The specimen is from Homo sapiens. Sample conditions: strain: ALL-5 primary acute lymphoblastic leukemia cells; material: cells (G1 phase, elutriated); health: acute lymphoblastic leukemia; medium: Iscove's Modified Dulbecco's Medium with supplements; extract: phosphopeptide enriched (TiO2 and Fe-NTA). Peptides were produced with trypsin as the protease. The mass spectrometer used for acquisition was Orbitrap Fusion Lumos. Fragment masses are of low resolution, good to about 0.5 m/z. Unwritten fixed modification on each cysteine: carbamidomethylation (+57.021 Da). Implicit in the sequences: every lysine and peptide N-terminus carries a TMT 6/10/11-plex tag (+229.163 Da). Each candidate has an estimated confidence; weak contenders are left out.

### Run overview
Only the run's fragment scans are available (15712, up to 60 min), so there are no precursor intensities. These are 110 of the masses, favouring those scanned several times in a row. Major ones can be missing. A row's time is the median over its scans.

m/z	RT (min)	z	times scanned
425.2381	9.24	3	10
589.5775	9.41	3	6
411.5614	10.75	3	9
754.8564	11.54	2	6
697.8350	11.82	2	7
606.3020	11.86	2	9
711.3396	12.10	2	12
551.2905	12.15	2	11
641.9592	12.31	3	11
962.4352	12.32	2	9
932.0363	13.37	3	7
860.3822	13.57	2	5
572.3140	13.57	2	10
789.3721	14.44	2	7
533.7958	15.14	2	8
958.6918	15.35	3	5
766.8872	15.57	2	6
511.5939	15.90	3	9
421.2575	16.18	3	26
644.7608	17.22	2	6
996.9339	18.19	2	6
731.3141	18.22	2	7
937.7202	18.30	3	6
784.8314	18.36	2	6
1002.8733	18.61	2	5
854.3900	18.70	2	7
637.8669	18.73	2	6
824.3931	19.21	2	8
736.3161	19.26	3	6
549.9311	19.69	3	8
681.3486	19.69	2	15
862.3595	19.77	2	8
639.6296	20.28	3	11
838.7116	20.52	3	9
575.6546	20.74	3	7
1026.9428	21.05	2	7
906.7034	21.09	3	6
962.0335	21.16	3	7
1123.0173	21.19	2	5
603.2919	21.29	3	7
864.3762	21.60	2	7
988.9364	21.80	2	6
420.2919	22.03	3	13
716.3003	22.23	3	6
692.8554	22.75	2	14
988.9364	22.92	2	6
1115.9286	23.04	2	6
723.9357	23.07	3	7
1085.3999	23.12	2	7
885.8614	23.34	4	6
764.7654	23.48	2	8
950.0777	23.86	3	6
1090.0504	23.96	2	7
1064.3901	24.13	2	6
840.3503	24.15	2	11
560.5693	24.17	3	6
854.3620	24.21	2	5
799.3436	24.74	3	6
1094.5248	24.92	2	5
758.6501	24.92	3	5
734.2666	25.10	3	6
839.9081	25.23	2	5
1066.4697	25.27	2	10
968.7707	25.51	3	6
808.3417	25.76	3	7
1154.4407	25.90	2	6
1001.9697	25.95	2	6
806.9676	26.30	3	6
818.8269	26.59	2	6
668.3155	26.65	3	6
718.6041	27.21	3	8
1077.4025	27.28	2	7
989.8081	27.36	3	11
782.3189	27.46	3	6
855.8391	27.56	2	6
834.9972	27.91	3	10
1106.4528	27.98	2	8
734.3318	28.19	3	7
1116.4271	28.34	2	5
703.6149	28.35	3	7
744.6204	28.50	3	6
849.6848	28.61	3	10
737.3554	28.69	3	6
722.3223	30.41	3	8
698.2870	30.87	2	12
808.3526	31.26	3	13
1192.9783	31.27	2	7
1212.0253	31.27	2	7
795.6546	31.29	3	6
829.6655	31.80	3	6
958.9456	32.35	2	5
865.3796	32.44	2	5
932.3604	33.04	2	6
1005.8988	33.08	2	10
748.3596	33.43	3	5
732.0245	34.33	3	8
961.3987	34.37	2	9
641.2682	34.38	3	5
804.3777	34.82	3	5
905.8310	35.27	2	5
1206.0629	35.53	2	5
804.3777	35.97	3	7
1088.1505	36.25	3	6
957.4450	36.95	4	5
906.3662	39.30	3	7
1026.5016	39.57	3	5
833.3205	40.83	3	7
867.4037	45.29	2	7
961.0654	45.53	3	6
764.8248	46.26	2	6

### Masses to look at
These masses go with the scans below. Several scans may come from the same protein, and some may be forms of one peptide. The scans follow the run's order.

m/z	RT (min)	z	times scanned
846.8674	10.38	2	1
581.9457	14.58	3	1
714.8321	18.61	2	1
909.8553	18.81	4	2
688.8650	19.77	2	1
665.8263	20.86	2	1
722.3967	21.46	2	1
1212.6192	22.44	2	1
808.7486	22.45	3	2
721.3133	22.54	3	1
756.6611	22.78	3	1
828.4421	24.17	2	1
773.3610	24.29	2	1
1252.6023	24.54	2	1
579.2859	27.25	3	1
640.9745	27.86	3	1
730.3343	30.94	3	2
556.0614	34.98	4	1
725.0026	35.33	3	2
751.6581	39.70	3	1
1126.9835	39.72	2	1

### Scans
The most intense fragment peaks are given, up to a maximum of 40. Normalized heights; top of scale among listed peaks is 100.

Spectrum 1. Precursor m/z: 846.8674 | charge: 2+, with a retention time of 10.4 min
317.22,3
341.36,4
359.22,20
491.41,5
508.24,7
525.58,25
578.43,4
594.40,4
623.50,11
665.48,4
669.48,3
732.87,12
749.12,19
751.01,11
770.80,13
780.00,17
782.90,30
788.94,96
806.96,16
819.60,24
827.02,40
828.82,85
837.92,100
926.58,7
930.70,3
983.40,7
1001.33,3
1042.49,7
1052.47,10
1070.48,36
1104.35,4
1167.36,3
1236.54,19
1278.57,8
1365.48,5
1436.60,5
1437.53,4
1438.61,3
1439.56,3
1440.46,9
Proposed peptide: SSSSSSSSGSPS(ph)PSR
Confidence: 95%
Competing matches: none
Ions assigned:
b1	317.22
y3-18	341.36
y3	359.22
b3	491.41
y4-18	508.24
b4	578.43
y5	623.50
b5	665.48
y7-98	669.48
prec-18(2+)	837.92
b8	926.58
b9	983.40
a10	1042.49
b10-18	1052.47
b10	1070.48
y12-98	1104.35
b11	1167.36
b12-98	1236.54
y14-98	1278.57

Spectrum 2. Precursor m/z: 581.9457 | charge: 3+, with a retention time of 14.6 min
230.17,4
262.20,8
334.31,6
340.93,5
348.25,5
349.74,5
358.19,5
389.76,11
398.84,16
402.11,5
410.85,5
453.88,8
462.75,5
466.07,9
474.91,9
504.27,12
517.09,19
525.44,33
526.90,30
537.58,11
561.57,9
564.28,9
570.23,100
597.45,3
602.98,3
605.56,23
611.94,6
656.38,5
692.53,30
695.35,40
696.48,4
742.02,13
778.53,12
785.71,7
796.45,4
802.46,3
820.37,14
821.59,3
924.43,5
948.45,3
Proposed peptide: GS(ph)QITQQSTNQSR
Confidence: 99%
Competing matches: none
Ions assigned:
y2	262.20
b5(2+)	398.84
y7(2+)	410.85
b6-18(2+)	453.88
b6(2+)	462.75
y8(2+)	474.91
y4	504.27
y9(2+)	525.44
b7(2+)	526.90
b8-18(2+)	561.57
b3-18	564.28
b8(2+)	570.23
b4-98	597.45
y5	605.56
b9-18(2+)	611.94
y6	692.53
b4	695.35
b4 isotope	696.48
b11(2+)	742.02
b5-18	778.53
b5	796.45
y7-18	802.46
y7	820.37
b6	924.43
y8	948.45

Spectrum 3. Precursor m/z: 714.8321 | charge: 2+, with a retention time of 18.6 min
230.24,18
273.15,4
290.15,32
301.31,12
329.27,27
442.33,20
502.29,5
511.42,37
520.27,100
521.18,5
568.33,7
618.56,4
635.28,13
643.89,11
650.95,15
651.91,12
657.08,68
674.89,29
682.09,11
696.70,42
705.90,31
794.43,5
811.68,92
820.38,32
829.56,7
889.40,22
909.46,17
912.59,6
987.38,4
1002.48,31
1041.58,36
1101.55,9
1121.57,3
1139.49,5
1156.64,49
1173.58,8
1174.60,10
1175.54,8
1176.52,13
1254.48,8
Proposed peptide: VLS(ph)GQDTEDR
Confidence: 99%
Competing matches: none
Ions assigned:
y2-17	273.15
y2	290.15
a1	301.31
b1	329.27
b2	442.33
y4-18	502.29
b3-98	511.42
y4	520.27
y4 isotope	521.18
b4-98	568.33
y5	635.28
prec-18(2+)	705.90
b5	794.43
y7	820.38
y8-98	889.40
b6	909.46
b7-98	912.59
y8	987.38
y9-98	1002.48
b8-98	1041.58
b8-18	1121.57
b8	1139.49
b9-98	1156.64
b9	1254.48

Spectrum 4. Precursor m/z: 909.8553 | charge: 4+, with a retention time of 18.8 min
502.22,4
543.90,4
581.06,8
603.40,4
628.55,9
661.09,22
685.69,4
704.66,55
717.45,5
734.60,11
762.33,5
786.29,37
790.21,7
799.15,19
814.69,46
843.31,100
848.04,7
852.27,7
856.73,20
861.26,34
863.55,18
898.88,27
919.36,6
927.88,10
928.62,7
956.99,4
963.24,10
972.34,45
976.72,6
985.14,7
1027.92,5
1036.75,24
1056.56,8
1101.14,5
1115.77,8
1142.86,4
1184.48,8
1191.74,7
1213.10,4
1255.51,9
Proposed peptide: DSGNNS(ph)GDQAT(ph)EEEEGGYSCGTAESHDSK
Confidence: 60%
Competing matches: DS(ph)GNNSGDQAT(ph)EEEEGGYSCGTAESHDSK (prob. 20%); DS(ph)GNNS(ph)GDQATEEEEGGYSCGTAESHDSK (prob. 10%)
The site of the modification is ambiguous.
Ions assigned (top candidate):
y9(2+)	581.06
b4	603.40
b10(2+)	628.55
y10(2+)	661.09
y11(2+)	704.66
b5	717.45
y18(3+) or b12-98(2+)	734.60
b6-98 or y12(2+)	786.29
y13(2+)	814.69
y14(2+) or b7-98	843.31
y21(3+)	861.26
b14-98(2+)	863.55
y15-17(2+) or y15-18(2+)	898.88
b15-98(2+)	927.88
y16(2+)	972.34
b17-98(2+)	985.14
y17(2+)	1036.75
b8	1056.56
y18(2+)	1101.14
b18(2+)	1115.77
b9	1184.48
y19(2+)	1191.74
b10	1255.51

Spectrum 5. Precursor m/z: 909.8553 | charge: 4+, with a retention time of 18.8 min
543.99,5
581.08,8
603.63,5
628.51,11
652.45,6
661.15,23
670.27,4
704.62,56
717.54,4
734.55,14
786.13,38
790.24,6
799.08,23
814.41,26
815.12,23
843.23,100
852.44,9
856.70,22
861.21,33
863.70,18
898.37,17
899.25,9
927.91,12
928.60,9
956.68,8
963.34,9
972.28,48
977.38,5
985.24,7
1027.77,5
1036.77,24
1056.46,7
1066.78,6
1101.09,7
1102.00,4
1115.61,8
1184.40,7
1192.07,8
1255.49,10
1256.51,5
Proposed peptide: DSGNNS(ph)GDQAT(ph)EEEEGGYSCGTAESHDSK
Confidence: 60%
Competing matches: DS(ph)GNNSGDQAT(ph)EEEEGGYSCGTAESHDSK (prob. 20%); DS(ph)GNNS(ph)GDQATEEEEGGYSCGTAESHDSK (prob. 5%)
The site of the modification is ambiguous.
Ions assigned (top candidate):
y9(2+)	581.08
b10(2+)	628.51
y10(2+)	661.15
y11(2+)	704.62
b5	717.54
y18(3+) or b12-98(2+)	734.55
y13(2+)	814.41
y14(2+) or b7-98	843.23
y21(3+)	861.21
b14-98(2+)	863.70
y15-18(2+)	898.37
b15-98(2+)	927.91
b16-98(2+)	956.68
y16(2+)	972.28
y17(2+)	1036.77
b8	1056.46
y18(2+)	1101.09
b18(2+)	1115.61
b9	1184.40
b10	1255.49
b10 isotope	1256.51

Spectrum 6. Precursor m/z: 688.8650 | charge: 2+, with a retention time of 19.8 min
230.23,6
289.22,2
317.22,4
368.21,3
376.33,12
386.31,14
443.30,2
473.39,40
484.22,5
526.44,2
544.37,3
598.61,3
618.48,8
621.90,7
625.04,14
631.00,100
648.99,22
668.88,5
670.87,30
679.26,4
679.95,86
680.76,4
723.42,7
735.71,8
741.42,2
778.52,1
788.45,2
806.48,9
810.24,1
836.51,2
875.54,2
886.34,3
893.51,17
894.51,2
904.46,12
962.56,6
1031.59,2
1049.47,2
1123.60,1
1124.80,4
Proposed peptide: SS(ph)GTVYPK
Confidence: 98%
Competing matches: none
Ions assigned:
a1	289.22
b1	317.22
y4(2+)	368.21
y1	376.33
b2-98	386.31
b3-98	443.30
y2	473.39
b2	484.22
b4-98	544.37
y3-18	618.48
prec-18(2+)	679.95
b5-18	723.42
b5	741.42
b6-98	806.48
y5	836.51
y6-18	875.54
b6-18	886.34
y6	893.51
y6 isotope	894.51
b6	904.46
y7-98	962.56

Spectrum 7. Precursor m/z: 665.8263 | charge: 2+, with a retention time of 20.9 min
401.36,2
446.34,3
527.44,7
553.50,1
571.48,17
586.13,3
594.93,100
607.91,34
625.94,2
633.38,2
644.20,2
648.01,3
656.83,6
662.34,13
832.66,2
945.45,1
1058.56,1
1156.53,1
Proposed peptide: SETDTS(ph)LIR
Confidence: 85%
Competing matches: SETDT(ph)SLIR (prob. 15%)
The site of the modification is ambiguous.
Ions assigned (top candidate):
y3	401.36
b2	446.34
y5-98	571.48
prec-18(2+)	656.83
b4	662.34
b6-98	832.66
b7-98	945.45
b8-98	1058.56
b8	1156.53

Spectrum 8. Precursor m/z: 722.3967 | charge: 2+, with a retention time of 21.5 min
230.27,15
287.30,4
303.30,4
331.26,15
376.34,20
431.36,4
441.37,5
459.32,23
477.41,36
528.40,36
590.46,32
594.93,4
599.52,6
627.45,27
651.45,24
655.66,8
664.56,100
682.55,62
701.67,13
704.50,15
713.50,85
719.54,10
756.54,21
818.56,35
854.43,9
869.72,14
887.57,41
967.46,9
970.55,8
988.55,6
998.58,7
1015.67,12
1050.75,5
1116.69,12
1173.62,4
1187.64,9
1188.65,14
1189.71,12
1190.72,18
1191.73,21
Proposed peptide: TQS(ph)VEITK
Confidence: 99%
Competing matches: none
Ions assigned:
a1	303.30
b1	331.26
y1	376.34
a2	431.36
b2-18	441.37
b2	459.32
y2	477.41
b3-98	528.40
y3	590.46
b4-98	627.45
prec-18(2+)	713.50
y4	719.54
b5-98	756.54
y5	818.56
b5	854.43
y6-98	887.57
b6	967.46
b7-98	970.55
y7-98	1015.67
b7-18	1050.75

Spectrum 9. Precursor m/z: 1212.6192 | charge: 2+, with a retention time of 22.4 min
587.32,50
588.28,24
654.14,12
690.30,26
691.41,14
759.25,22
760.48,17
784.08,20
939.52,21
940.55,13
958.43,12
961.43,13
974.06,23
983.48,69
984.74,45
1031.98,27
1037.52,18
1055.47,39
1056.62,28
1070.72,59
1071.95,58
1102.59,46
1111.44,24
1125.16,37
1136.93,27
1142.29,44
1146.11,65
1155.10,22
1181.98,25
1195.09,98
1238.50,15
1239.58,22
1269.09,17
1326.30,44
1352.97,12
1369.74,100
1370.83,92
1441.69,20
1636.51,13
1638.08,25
Proposed peptide: KPVTVSPTTPTS(ph)PTEGEAS
Confidence: 95%
Competing matches: none
Ions assigned:
b1	587.32
b1 isotope	588.28
y7	690.30
y7 isotope	691.41
y8-98	759.25
y9	958.43
b5	983.48
y10	1055.47
y10 isotope	1056.62
b6	1070.72
y12-18	1239.58
b9	1369.74
b9 isotope	1370.83
y14	1441.69

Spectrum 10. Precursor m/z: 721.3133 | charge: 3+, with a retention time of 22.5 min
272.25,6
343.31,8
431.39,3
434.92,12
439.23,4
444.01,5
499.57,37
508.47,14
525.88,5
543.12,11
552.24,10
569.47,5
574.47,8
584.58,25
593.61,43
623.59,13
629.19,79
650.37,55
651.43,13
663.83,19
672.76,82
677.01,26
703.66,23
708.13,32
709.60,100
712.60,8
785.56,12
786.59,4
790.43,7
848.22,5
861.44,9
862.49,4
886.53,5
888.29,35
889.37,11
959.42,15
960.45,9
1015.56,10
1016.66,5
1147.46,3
Proposed peptide: IPESETESTAS(ph)APNS(ph)PR
Confidence: 60%
Competing matches: IPESETES(ph)TASAPNS(ph)PR (prob. 35%)
The site of the modification is ambiguous.
Ions assigned (top candidate):
y2	272.25
b1	343.31
y8-98(2+)	431.39
y3	439.23
b7(2+)	508.47
b8-18(2+)	543.12
b8(2+) or y5-98	552.24
b3	569.47
y10(2+)	574.47
b9-18(2+)	593.61
b10-18(2+)	629.19
y5	650.37
y5 isotope	651.43
b11-98(2+)	672.76
b12-98(2+)	708.13
b11-18(2+)	712.60
b5	785.56
b5 isotope	786.59
y7-98	790.43
y8-98 or y16-98(2+)	861.44
b6	886.53
y7	888.29
y7 isotope	889.37
y8	959.42
y8 isotope	960.45
b7	1015.56
b7 isotope	1016.66
y10	1147.46

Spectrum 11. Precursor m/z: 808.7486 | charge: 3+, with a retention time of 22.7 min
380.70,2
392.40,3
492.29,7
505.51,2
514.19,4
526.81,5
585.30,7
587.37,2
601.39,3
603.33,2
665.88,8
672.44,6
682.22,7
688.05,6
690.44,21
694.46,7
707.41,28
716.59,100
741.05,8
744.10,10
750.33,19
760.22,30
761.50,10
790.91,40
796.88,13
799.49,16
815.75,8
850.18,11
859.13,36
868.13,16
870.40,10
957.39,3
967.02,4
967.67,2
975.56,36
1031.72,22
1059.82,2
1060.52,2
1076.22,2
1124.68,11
Proposed peptide: KPVTVS(ph)PTTPTSPTEGEAS
Confidence: 80%
Competing matches: KPVT(ph)VSPTTPTSPTEGEAS (prob. 10%)
The site of the modification is ambiguous.
Ions assigned (top candidate):
b3(2+)	392.40
y5	492.29
b6-98(2+)	526.81
y7-18	672.44
y7	690.44
b9-18(2+)	716.59
b11-18(2+)	815.75
b12-18(2+)	859.13
y10	975.56
b15(2+)	1031.72
b16(2+)	1060.52
b17(2+)	1124.68

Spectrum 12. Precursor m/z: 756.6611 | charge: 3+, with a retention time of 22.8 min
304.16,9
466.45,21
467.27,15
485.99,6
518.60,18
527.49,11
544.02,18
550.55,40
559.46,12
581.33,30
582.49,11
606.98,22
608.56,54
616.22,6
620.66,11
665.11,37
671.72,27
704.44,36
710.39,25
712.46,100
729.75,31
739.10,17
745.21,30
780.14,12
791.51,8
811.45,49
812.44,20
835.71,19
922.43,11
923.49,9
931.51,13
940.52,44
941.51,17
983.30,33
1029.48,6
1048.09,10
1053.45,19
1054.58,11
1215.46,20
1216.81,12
Proposed peptide: CQSVSS(ph)AGELETENYER
Confidence: 75%
Competing matches: CQSVS(ph)SAGELETENYER (prob. 20%)
The site of the modification is ambiguous.
Ions assigned (top candidate):
y2	304.16
b7-98(2+)	466.45
y3	467.27
y8(2+)	527.49
b8(2+)	544.02
b9-98(2+)	559.46
y4	581.33
y4 isotope	582.49
b9(2+)	608.56
b10-98(2+)	616.22
y10(2+)	620.66
b10(2+)	665.11
b4	704.44
y5	710.39
b11(2+)	729.75
b12(2+)	780.14
b5	791.51
y6	811.45
y6 isotope	812.44
b13-18(2+)	835.71
y7-18	922.43
b7-98	931.51
y7	940.52
y7 isotope	941.51
b15(2+)	983.30
b7	1029.48
y8	1053.45
y8 isotope	1054.58
b9	1215.46

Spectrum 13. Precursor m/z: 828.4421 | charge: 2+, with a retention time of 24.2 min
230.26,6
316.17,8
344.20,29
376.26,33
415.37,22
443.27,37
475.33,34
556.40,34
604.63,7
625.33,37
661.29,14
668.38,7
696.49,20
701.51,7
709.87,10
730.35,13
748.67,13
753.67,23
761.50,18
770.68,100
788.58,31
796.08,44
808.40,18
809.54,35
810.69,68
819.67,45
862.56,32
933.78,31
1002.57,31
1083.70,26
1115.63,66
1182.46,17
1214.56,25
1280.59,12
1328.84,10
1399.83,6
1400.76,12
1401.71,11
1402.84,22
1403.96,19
Proposed peptide: NVLS(ph)AGGSGEVK
Confidence: 99%
Competing matches: none
Ions assigned:
a1	316.17
b1	344.20
y1	376.26
a2	415.37
b2	443.27
y2	475.33
b3	556.40
y3	604.63
b4-98	625.33
y4	661.29
b5-98	696.49
y5-18	730.35
prec-18(2+)	819.67
y7	862.56
y9-98	1002.57
b10-98	1083.70
y10-98	1115.63
y11-98	1214.56
b11	1280.59

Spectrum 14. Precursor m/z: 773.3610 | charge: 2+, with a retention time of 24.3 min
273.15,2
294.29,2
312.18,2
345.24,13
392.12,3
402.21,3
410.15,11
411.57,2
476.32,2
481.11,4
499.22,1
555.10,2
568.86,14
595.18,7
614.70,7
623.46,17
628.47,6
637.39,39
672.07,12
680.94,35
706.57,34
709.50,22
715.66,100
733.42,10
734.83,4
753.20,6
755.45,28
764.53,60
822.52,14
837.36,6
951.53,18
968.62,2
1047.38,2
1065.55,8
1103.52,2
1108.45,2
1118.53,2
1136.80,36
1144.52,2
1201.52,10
Proposed peptide: DGPPLLENAHSS(ph)
Confidence: 75%
Competing matches: DGPPLLENAHS(ph)S (prob. 20%)
The site of the modification is ambiguous.
Ions assigned (top candidate):
y2	273.15
y3-98	312.18
b1	345.24
y3-18	392.12
b2	402.21
y3	410.15
y4	481.11
b3	499.22
y5	595.18
b10(2+)	637.39
b11-18(2+)	672.07
b11(2+)	680.94
b5	709.50
prec-18(2+)	764.53
b6	822.52
y7	837.36
b7	951.53
b8	1065.55
y11-98	1103.52
b9-18	1118.53
b9	1136.80
y10	1144.52
y11	1201.52

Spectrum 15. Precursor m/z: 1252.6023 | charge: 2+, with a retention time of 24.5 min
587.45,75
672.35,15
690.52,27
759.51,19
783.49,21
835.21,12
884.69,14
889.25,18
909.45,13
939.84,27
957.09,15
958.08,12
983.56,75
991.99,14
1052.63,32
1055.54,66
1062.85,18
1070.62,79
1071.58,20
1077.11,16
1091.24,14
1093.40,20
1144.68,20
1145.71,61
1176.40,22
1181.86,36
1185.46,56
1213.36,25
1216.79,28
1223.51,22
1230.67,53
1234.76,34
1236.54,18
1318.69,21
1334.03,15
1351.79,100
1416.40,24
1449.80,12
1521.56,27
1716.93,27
Compared with scan 9, the neutral mass is about 79.97 Da heavier. Recurring here: that scan's b1, b5, b6, y7 and y10. Moved by the same mass: that scan's b9 to 1449.80, y14 to 1521.56.
Proposed peptide: KPVTVSPTT(ph)PTS(ph)PTEGEAS
Confidence: 55%
Competing matches: KPVTVSPT(ph)TPTS(ph)PTEGEAS (prob. 25%); KPVTVS(ph)PTTPTS(ph)PTEGEAS (prob. 10%)
The site of the modification is ambiguous.
Ions assigned (top candidate):
b1	587.45
y7-18	672.35
y7	690.52
y8-98	759.51
b3	783.49
b4	884.69
b5	983.56
b6-18	1052.63
y10	1055.54
b6	1070.62
b6 isotope	1071.58
y11	1236.54
b9-98	1351.79
b9	1449.80
y14	1521.56
b12-98	1716.93

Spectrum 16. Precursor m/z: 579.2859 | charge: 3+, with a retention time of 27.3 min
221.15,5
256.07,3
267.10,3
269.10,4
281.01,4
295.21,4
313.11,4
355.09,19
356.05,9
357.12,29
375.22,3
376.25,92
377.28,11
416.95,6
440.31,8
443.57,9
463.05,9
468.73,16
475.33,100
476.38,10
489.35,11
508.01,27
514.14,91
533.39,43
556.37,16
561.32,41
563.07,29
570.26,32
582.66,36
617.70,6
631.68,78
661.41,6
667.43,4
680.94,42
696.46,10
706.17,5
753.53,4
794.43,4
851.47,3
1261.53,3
Compared with scan 13, this peptide measures about 79.97 Da heavier. The peaks in common include that scan's b3, y1, y2 and y4.
Proposed peptide: NVLS(ph)AGGS(ph)GEVK
Confidence: 99%
Competing matches: none
Ions assigned:
y1	376.25
y6(2+)	443.57
y7-18(2+) or y7-17(2+)	463.05
y2	475.33
y2 isotope	476.38
b8-98(2+)	489.35
b3	556.37
b10-98(2+)	582.66
b10(2+) or b11-98(2+)	631.68
y4	661.41
b11(2+)	680.94
b5-98	696.46
b6-98	753.53
b5	794.43
b6	851.47
b10	1261.53

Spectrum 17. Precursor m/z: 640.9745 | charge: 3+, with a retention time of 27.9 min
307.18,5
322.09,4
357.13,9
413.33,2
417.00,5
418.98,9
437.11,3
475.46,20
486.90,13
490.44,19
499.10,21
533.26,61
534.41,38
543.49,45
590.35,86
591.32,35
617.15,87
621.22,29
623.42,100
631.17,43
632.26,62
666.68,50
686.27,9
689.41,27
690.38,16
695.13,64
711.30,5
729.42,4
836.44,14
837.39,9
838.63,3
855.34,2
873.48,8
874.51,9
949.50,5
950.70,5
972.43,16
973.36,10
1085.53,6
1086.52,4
Proposed peptide: SS(ph)GTSSGVLM(ox)VGPNFR
Confidence: 45%
Competing matches: S(ph)SGTSSGVLM(ox)VGPNFR (prob. 15%); SSGTS(ph)SGVLM(ox)VGPNFR (prob. 15%); SSGT(ph)SSGVLM(ox)VGPNFR (prob. 10%)
The site of the modification is ambiguous.
Ions assigned (top candidate):
y2	322.09
y7(2+)	418.98
y8(2+)	475.46
b8(2+)	486.90
y4	533.26
b9(2+)	543.49
y5	590.35
y5 isotope	591.32
b10(2+)	617.15
b11(2+)	666.68
y6	689.41
y6 isotope	690.38
b12(2+)	695.13
b5-18	711.30
b5	729.42
y7	836.44
y7 isotope	837.39
b7-18	855.34
b7	873.48
y8	949.50
b8	972.43
b8 isotope	973.36
b9	1085.53
b9 isotope	1086.52

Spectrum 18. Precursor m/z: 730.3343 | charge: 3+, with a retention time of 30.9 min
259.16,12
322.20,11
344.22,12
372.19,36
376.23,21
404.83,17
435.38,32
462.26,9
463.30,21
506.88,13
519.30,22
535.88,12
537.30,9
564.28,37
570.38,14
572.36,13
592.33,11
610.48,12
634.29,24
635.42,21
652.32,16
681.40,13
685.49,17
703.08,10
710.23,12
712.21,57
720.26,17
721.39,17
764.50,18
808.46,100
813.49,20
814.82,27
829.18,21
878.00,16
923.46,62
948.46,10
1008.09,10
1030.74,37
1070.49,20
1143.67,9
Proposed peptide: GIGLDESELDS(ph)EAELM(ox)R
Confidence: 98%
Competing matches: none
Ions assigned:
a1	259.16
y2	322.20
a2	372.19
y3	435.38
b8-18(2+)	506.88
y4	564.28
b4	570.38
b9(2+)	572.36
b5	685.49
y6	764.50
b13(2+)	813.49
b14-98(2+)	829.18
b14(2+)	878.00
y8-98	948.46
b16(2+)	1008.09
b8	1030.74
b9	1143.67

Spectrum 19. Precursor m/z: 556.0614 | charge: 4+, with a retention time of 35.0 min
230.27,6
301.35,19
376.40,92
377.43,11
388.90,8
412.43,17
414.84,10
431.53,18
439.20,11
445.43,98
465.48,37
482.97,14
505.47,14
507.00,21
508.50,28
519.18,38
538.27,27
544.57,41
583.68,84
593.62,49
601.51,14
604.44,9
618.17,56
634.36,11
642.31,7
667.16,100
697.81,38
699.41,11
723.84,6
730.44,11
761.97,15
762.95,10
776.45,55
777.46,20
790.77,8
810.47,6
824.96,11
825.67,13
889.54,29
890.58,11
Proposed peptide: GIGFGDIFKEGS(ph)VK
Confidence: 99%
Competing matches: none
Ions assigned:
y4-98(2+)	301.35
y1	376.40
y1 isotope	377.43
b6(2+)	388.90
y5(2+)	414.84
b7(2+)	445.43
y8(3+)	482.97
b8(2+)	519.18
y6-98(2+) or y3-98	544.57
y6(2+)	593.62
y4-98	601.51
b4	604.44
y7-98(2+)	618.17
y3	642.31
y7(2+)	667.16
b9(2+)	697.81
y4	699.41
y8(2+)	723.84
y5-98	730.44
b10(2+)	761.97
b6	776.45
b6 isotope	777.46
b11(2+)	790.77
y5-18	810.47
b12-98(2+)	824.96
b7	889.54
b7 isotope	890.58

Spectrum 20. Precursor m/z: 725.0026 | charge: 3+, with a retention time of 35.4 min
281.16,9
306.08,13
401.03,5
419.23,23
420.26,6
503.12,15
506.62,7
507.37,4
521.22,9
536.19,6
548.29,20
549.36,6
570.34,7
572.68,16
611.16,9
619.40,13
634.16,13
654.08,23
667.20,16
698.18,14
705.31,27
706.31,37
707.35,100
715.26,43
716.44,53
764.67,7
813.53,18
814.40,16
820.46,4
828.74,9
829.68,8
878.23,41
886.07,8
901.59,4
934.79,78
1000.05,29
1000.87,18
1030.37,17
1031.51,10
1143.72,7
Compared with scan 18, this peptide measures about 16.00 Da lighter. Shared peaks include scan 18's b4, b9, b13(2+) and b14(2+). Shifted by that mass, divided by the ion's charge: that scan's b16(2+) to 1000.05, y2 to 306.08, y3 to 419.23, y4 to 548.29.
Proposed peptide: GIGLDESELDS(ph)EAELMR
Confidence: 95%
Competing matches: none
Ions assigned:
y2	306.08
y3	419.23
y3 isotope	420.26
y4	548.29
y4 isotope	549.36
b4	570.34
y9(2+) or b9(2+)	572.68
y5	619.40
b13-98(2+)	764.67
b13(2+)	813.53
b14-98(2+)	828.74
b14(2+)	878.23
b7	901.59
b15(2+)	934.79
b16(2+)	1000.05
y8	1030.37
y8 isotope	1031.51
b9	1143.72

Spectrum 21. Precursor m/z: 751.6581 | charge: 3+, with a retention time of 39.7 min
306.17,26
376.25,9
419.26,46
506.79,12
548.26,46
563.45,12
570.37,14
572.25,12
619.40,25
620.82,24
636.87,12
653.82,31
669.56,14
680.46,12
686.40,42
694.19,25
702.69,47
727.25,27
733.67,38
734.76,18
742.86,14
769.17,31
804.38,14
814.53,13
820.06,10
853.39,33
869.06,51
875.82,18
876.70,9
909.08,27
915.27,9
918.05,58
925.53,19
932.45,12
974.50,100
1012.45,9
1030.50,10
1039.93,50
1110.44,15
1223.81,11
Against scan 20, the neutral mass is about 79.97 Da heavier. The peaks in common include that scan's b4, y2, y3, y4, y5 and y8. Shifted by that mass, divided by the ion's charge: scan 20's b13(2+) to 853.39, b14(2+) to 918.05, b15(2+) to 974.50, b16(2+) to 1039.93.
Proposed peptide: GIGLDES(ph)ELDS(ph)EAELMR
Confidence: 99%
Competing matches: none
Ions assigned:
y2	306.17
y3	419.26
b8-98(2+) or y8-18(2+)	506.79
y4	548.26
b9-98(2+) or y9-18(2+)	563.45
b4	570.37
y9(2+)	572.25
y5	619.40
b10-98(2+)	620.82
y10(2+)	636.87
b12-98(2+)	769.17
b13-98(2+)	804.38
b6	814.53
b13(2+)	853.39
b14-98(2+)	869.06
b14-18(2+)	909.08
y7	915.27
b14(2+)	918.05
b15-98(2+)	925.53
y8-98	932.45
b15(2+)	974.50
b8-98 or y8-18	1012.45
y8	1030.50
b16(2+)	1039.93
b8	1110.44

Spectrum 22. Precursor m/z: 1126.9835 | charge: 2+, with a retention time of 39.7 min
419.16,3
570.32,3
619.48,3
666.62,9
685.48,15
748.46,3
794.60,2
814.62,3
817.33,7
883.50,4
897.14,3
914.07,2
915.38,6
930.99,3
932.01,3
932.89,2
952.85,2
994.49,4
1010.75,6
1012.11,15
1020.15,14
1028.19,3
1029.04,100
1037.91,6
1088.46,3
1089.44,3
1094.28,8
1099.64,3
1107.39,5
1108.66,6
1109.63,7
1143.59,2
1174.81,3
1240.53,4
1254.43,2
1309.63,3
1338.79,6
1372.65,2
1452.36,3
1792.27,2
The same neutral mass as scan 21, at another charge and at about the same time. The peaks in common include that scan's b4, b6, y5 and y7.
Proposed peptide: GIGLDES(ph)ELDS(ph)EAELMR
Confidence: 99%
Competing matches: none
Ions assigned:
b4	570.32
y5	619.48
b5	685.48
y6	748.46
b6	814.62
y7-98	817.33
b7-98	883.50
y7	915.38
y9	1143.59
y10-98	1174.81
b10-98	1240.53
b10	1338.79

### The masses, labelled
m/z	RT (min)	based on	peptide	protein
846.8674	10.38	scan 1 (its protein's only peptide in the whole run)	SSSSSSSSGSPS(ph)PSR	RNPS1 (rests on one peptide)
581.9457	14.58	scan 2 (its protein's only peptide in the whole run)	GS(ph)QITQQSTNQSR	CDK9 (rests on one peptide)
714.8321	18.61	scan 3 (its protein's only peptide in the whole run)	VLS(ph)GQDTEDR	SFT2D2 (rests on one peptide)
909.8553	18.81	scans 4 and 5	DSGNNS(ph)GDQAT(ph)EEEEGGYSCGTAESHDSK (site uncertain)	TGS1
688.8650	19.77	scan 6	SS(ph)GTVYPK	CD2AP
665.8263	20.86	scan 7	SETDTS(ph)LIR (site uncertain)	CCT6A
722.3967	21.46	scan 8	TQS(ph)VEITK	CD2AP
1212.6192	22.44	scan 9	KPVTVSPTTPTS(ph)PTEGEAS	DYNC1LI1
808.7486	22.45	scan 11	KPVTVS(ph)PTTPTSPTEGEAS (site uncertain)	DYNC1LI1
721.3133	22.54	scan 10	IPESETESTAS(ph)APNS(ph)PR (site uncertain)	SOS1
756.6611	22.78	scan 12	CQSVSS(ph)AGELETENYER (site uncertain)	TGS1
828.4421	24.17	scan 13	NVLS(ph)AGGSGEVK	NEK1
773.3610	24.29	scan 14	DGPPLLENAHSS(ph) (site uncertain)	SOS1
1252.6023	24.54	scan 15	KPVTVSPTT(ph)PTS(ph)PTEGEAS (site uncertain)	DYNC1LI1
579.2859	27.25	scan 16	NVLS(ph)AGGS(ph)GEVK	NEK1
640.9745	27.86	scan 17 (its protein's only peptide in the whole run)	SS(ph)GTSSGVLM(ox)VGPNFR (site uncertain)	CSNK1G2 (rests on one peptide)
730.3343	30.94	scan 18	GIGLDESELDS(ph)EAELM(ox)R	TGS1
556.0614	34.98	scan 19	GIGFGDIFKEGS(ph)VK	CD2AP
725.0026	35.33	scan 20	GIGLDESELDS(ph)EAELMR	TGS1
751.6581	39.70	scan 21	GIGLDES(ph)ELDS(ph)EAELMR	TGS1
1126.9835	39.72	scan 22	GIGLDES(ph)ELDS(ph)EAELMR	TGS1

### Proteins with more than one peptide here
- Scans 4, 5, 12, 18, 20, 21 and 22: 3 peptides of Trimethylguanosine synthase (TGS1, Q96RS0). These scans cover residues 50-95 and 573-589 of its 853 residues.
- Scans 6, 8 and 19: 3 peptides of CD2-associated protein (CD2AP, Q9Y5K6). These scans cover residues 213-226, 254-261 and 404-411 of its 639 residues.
- Scans 10 and 14: 2 peptides of Son of sevenless homolog 1 (SOS1, Q07889). These scans cover residues 1068-1084 and 1322-1333 of its 1333 residues.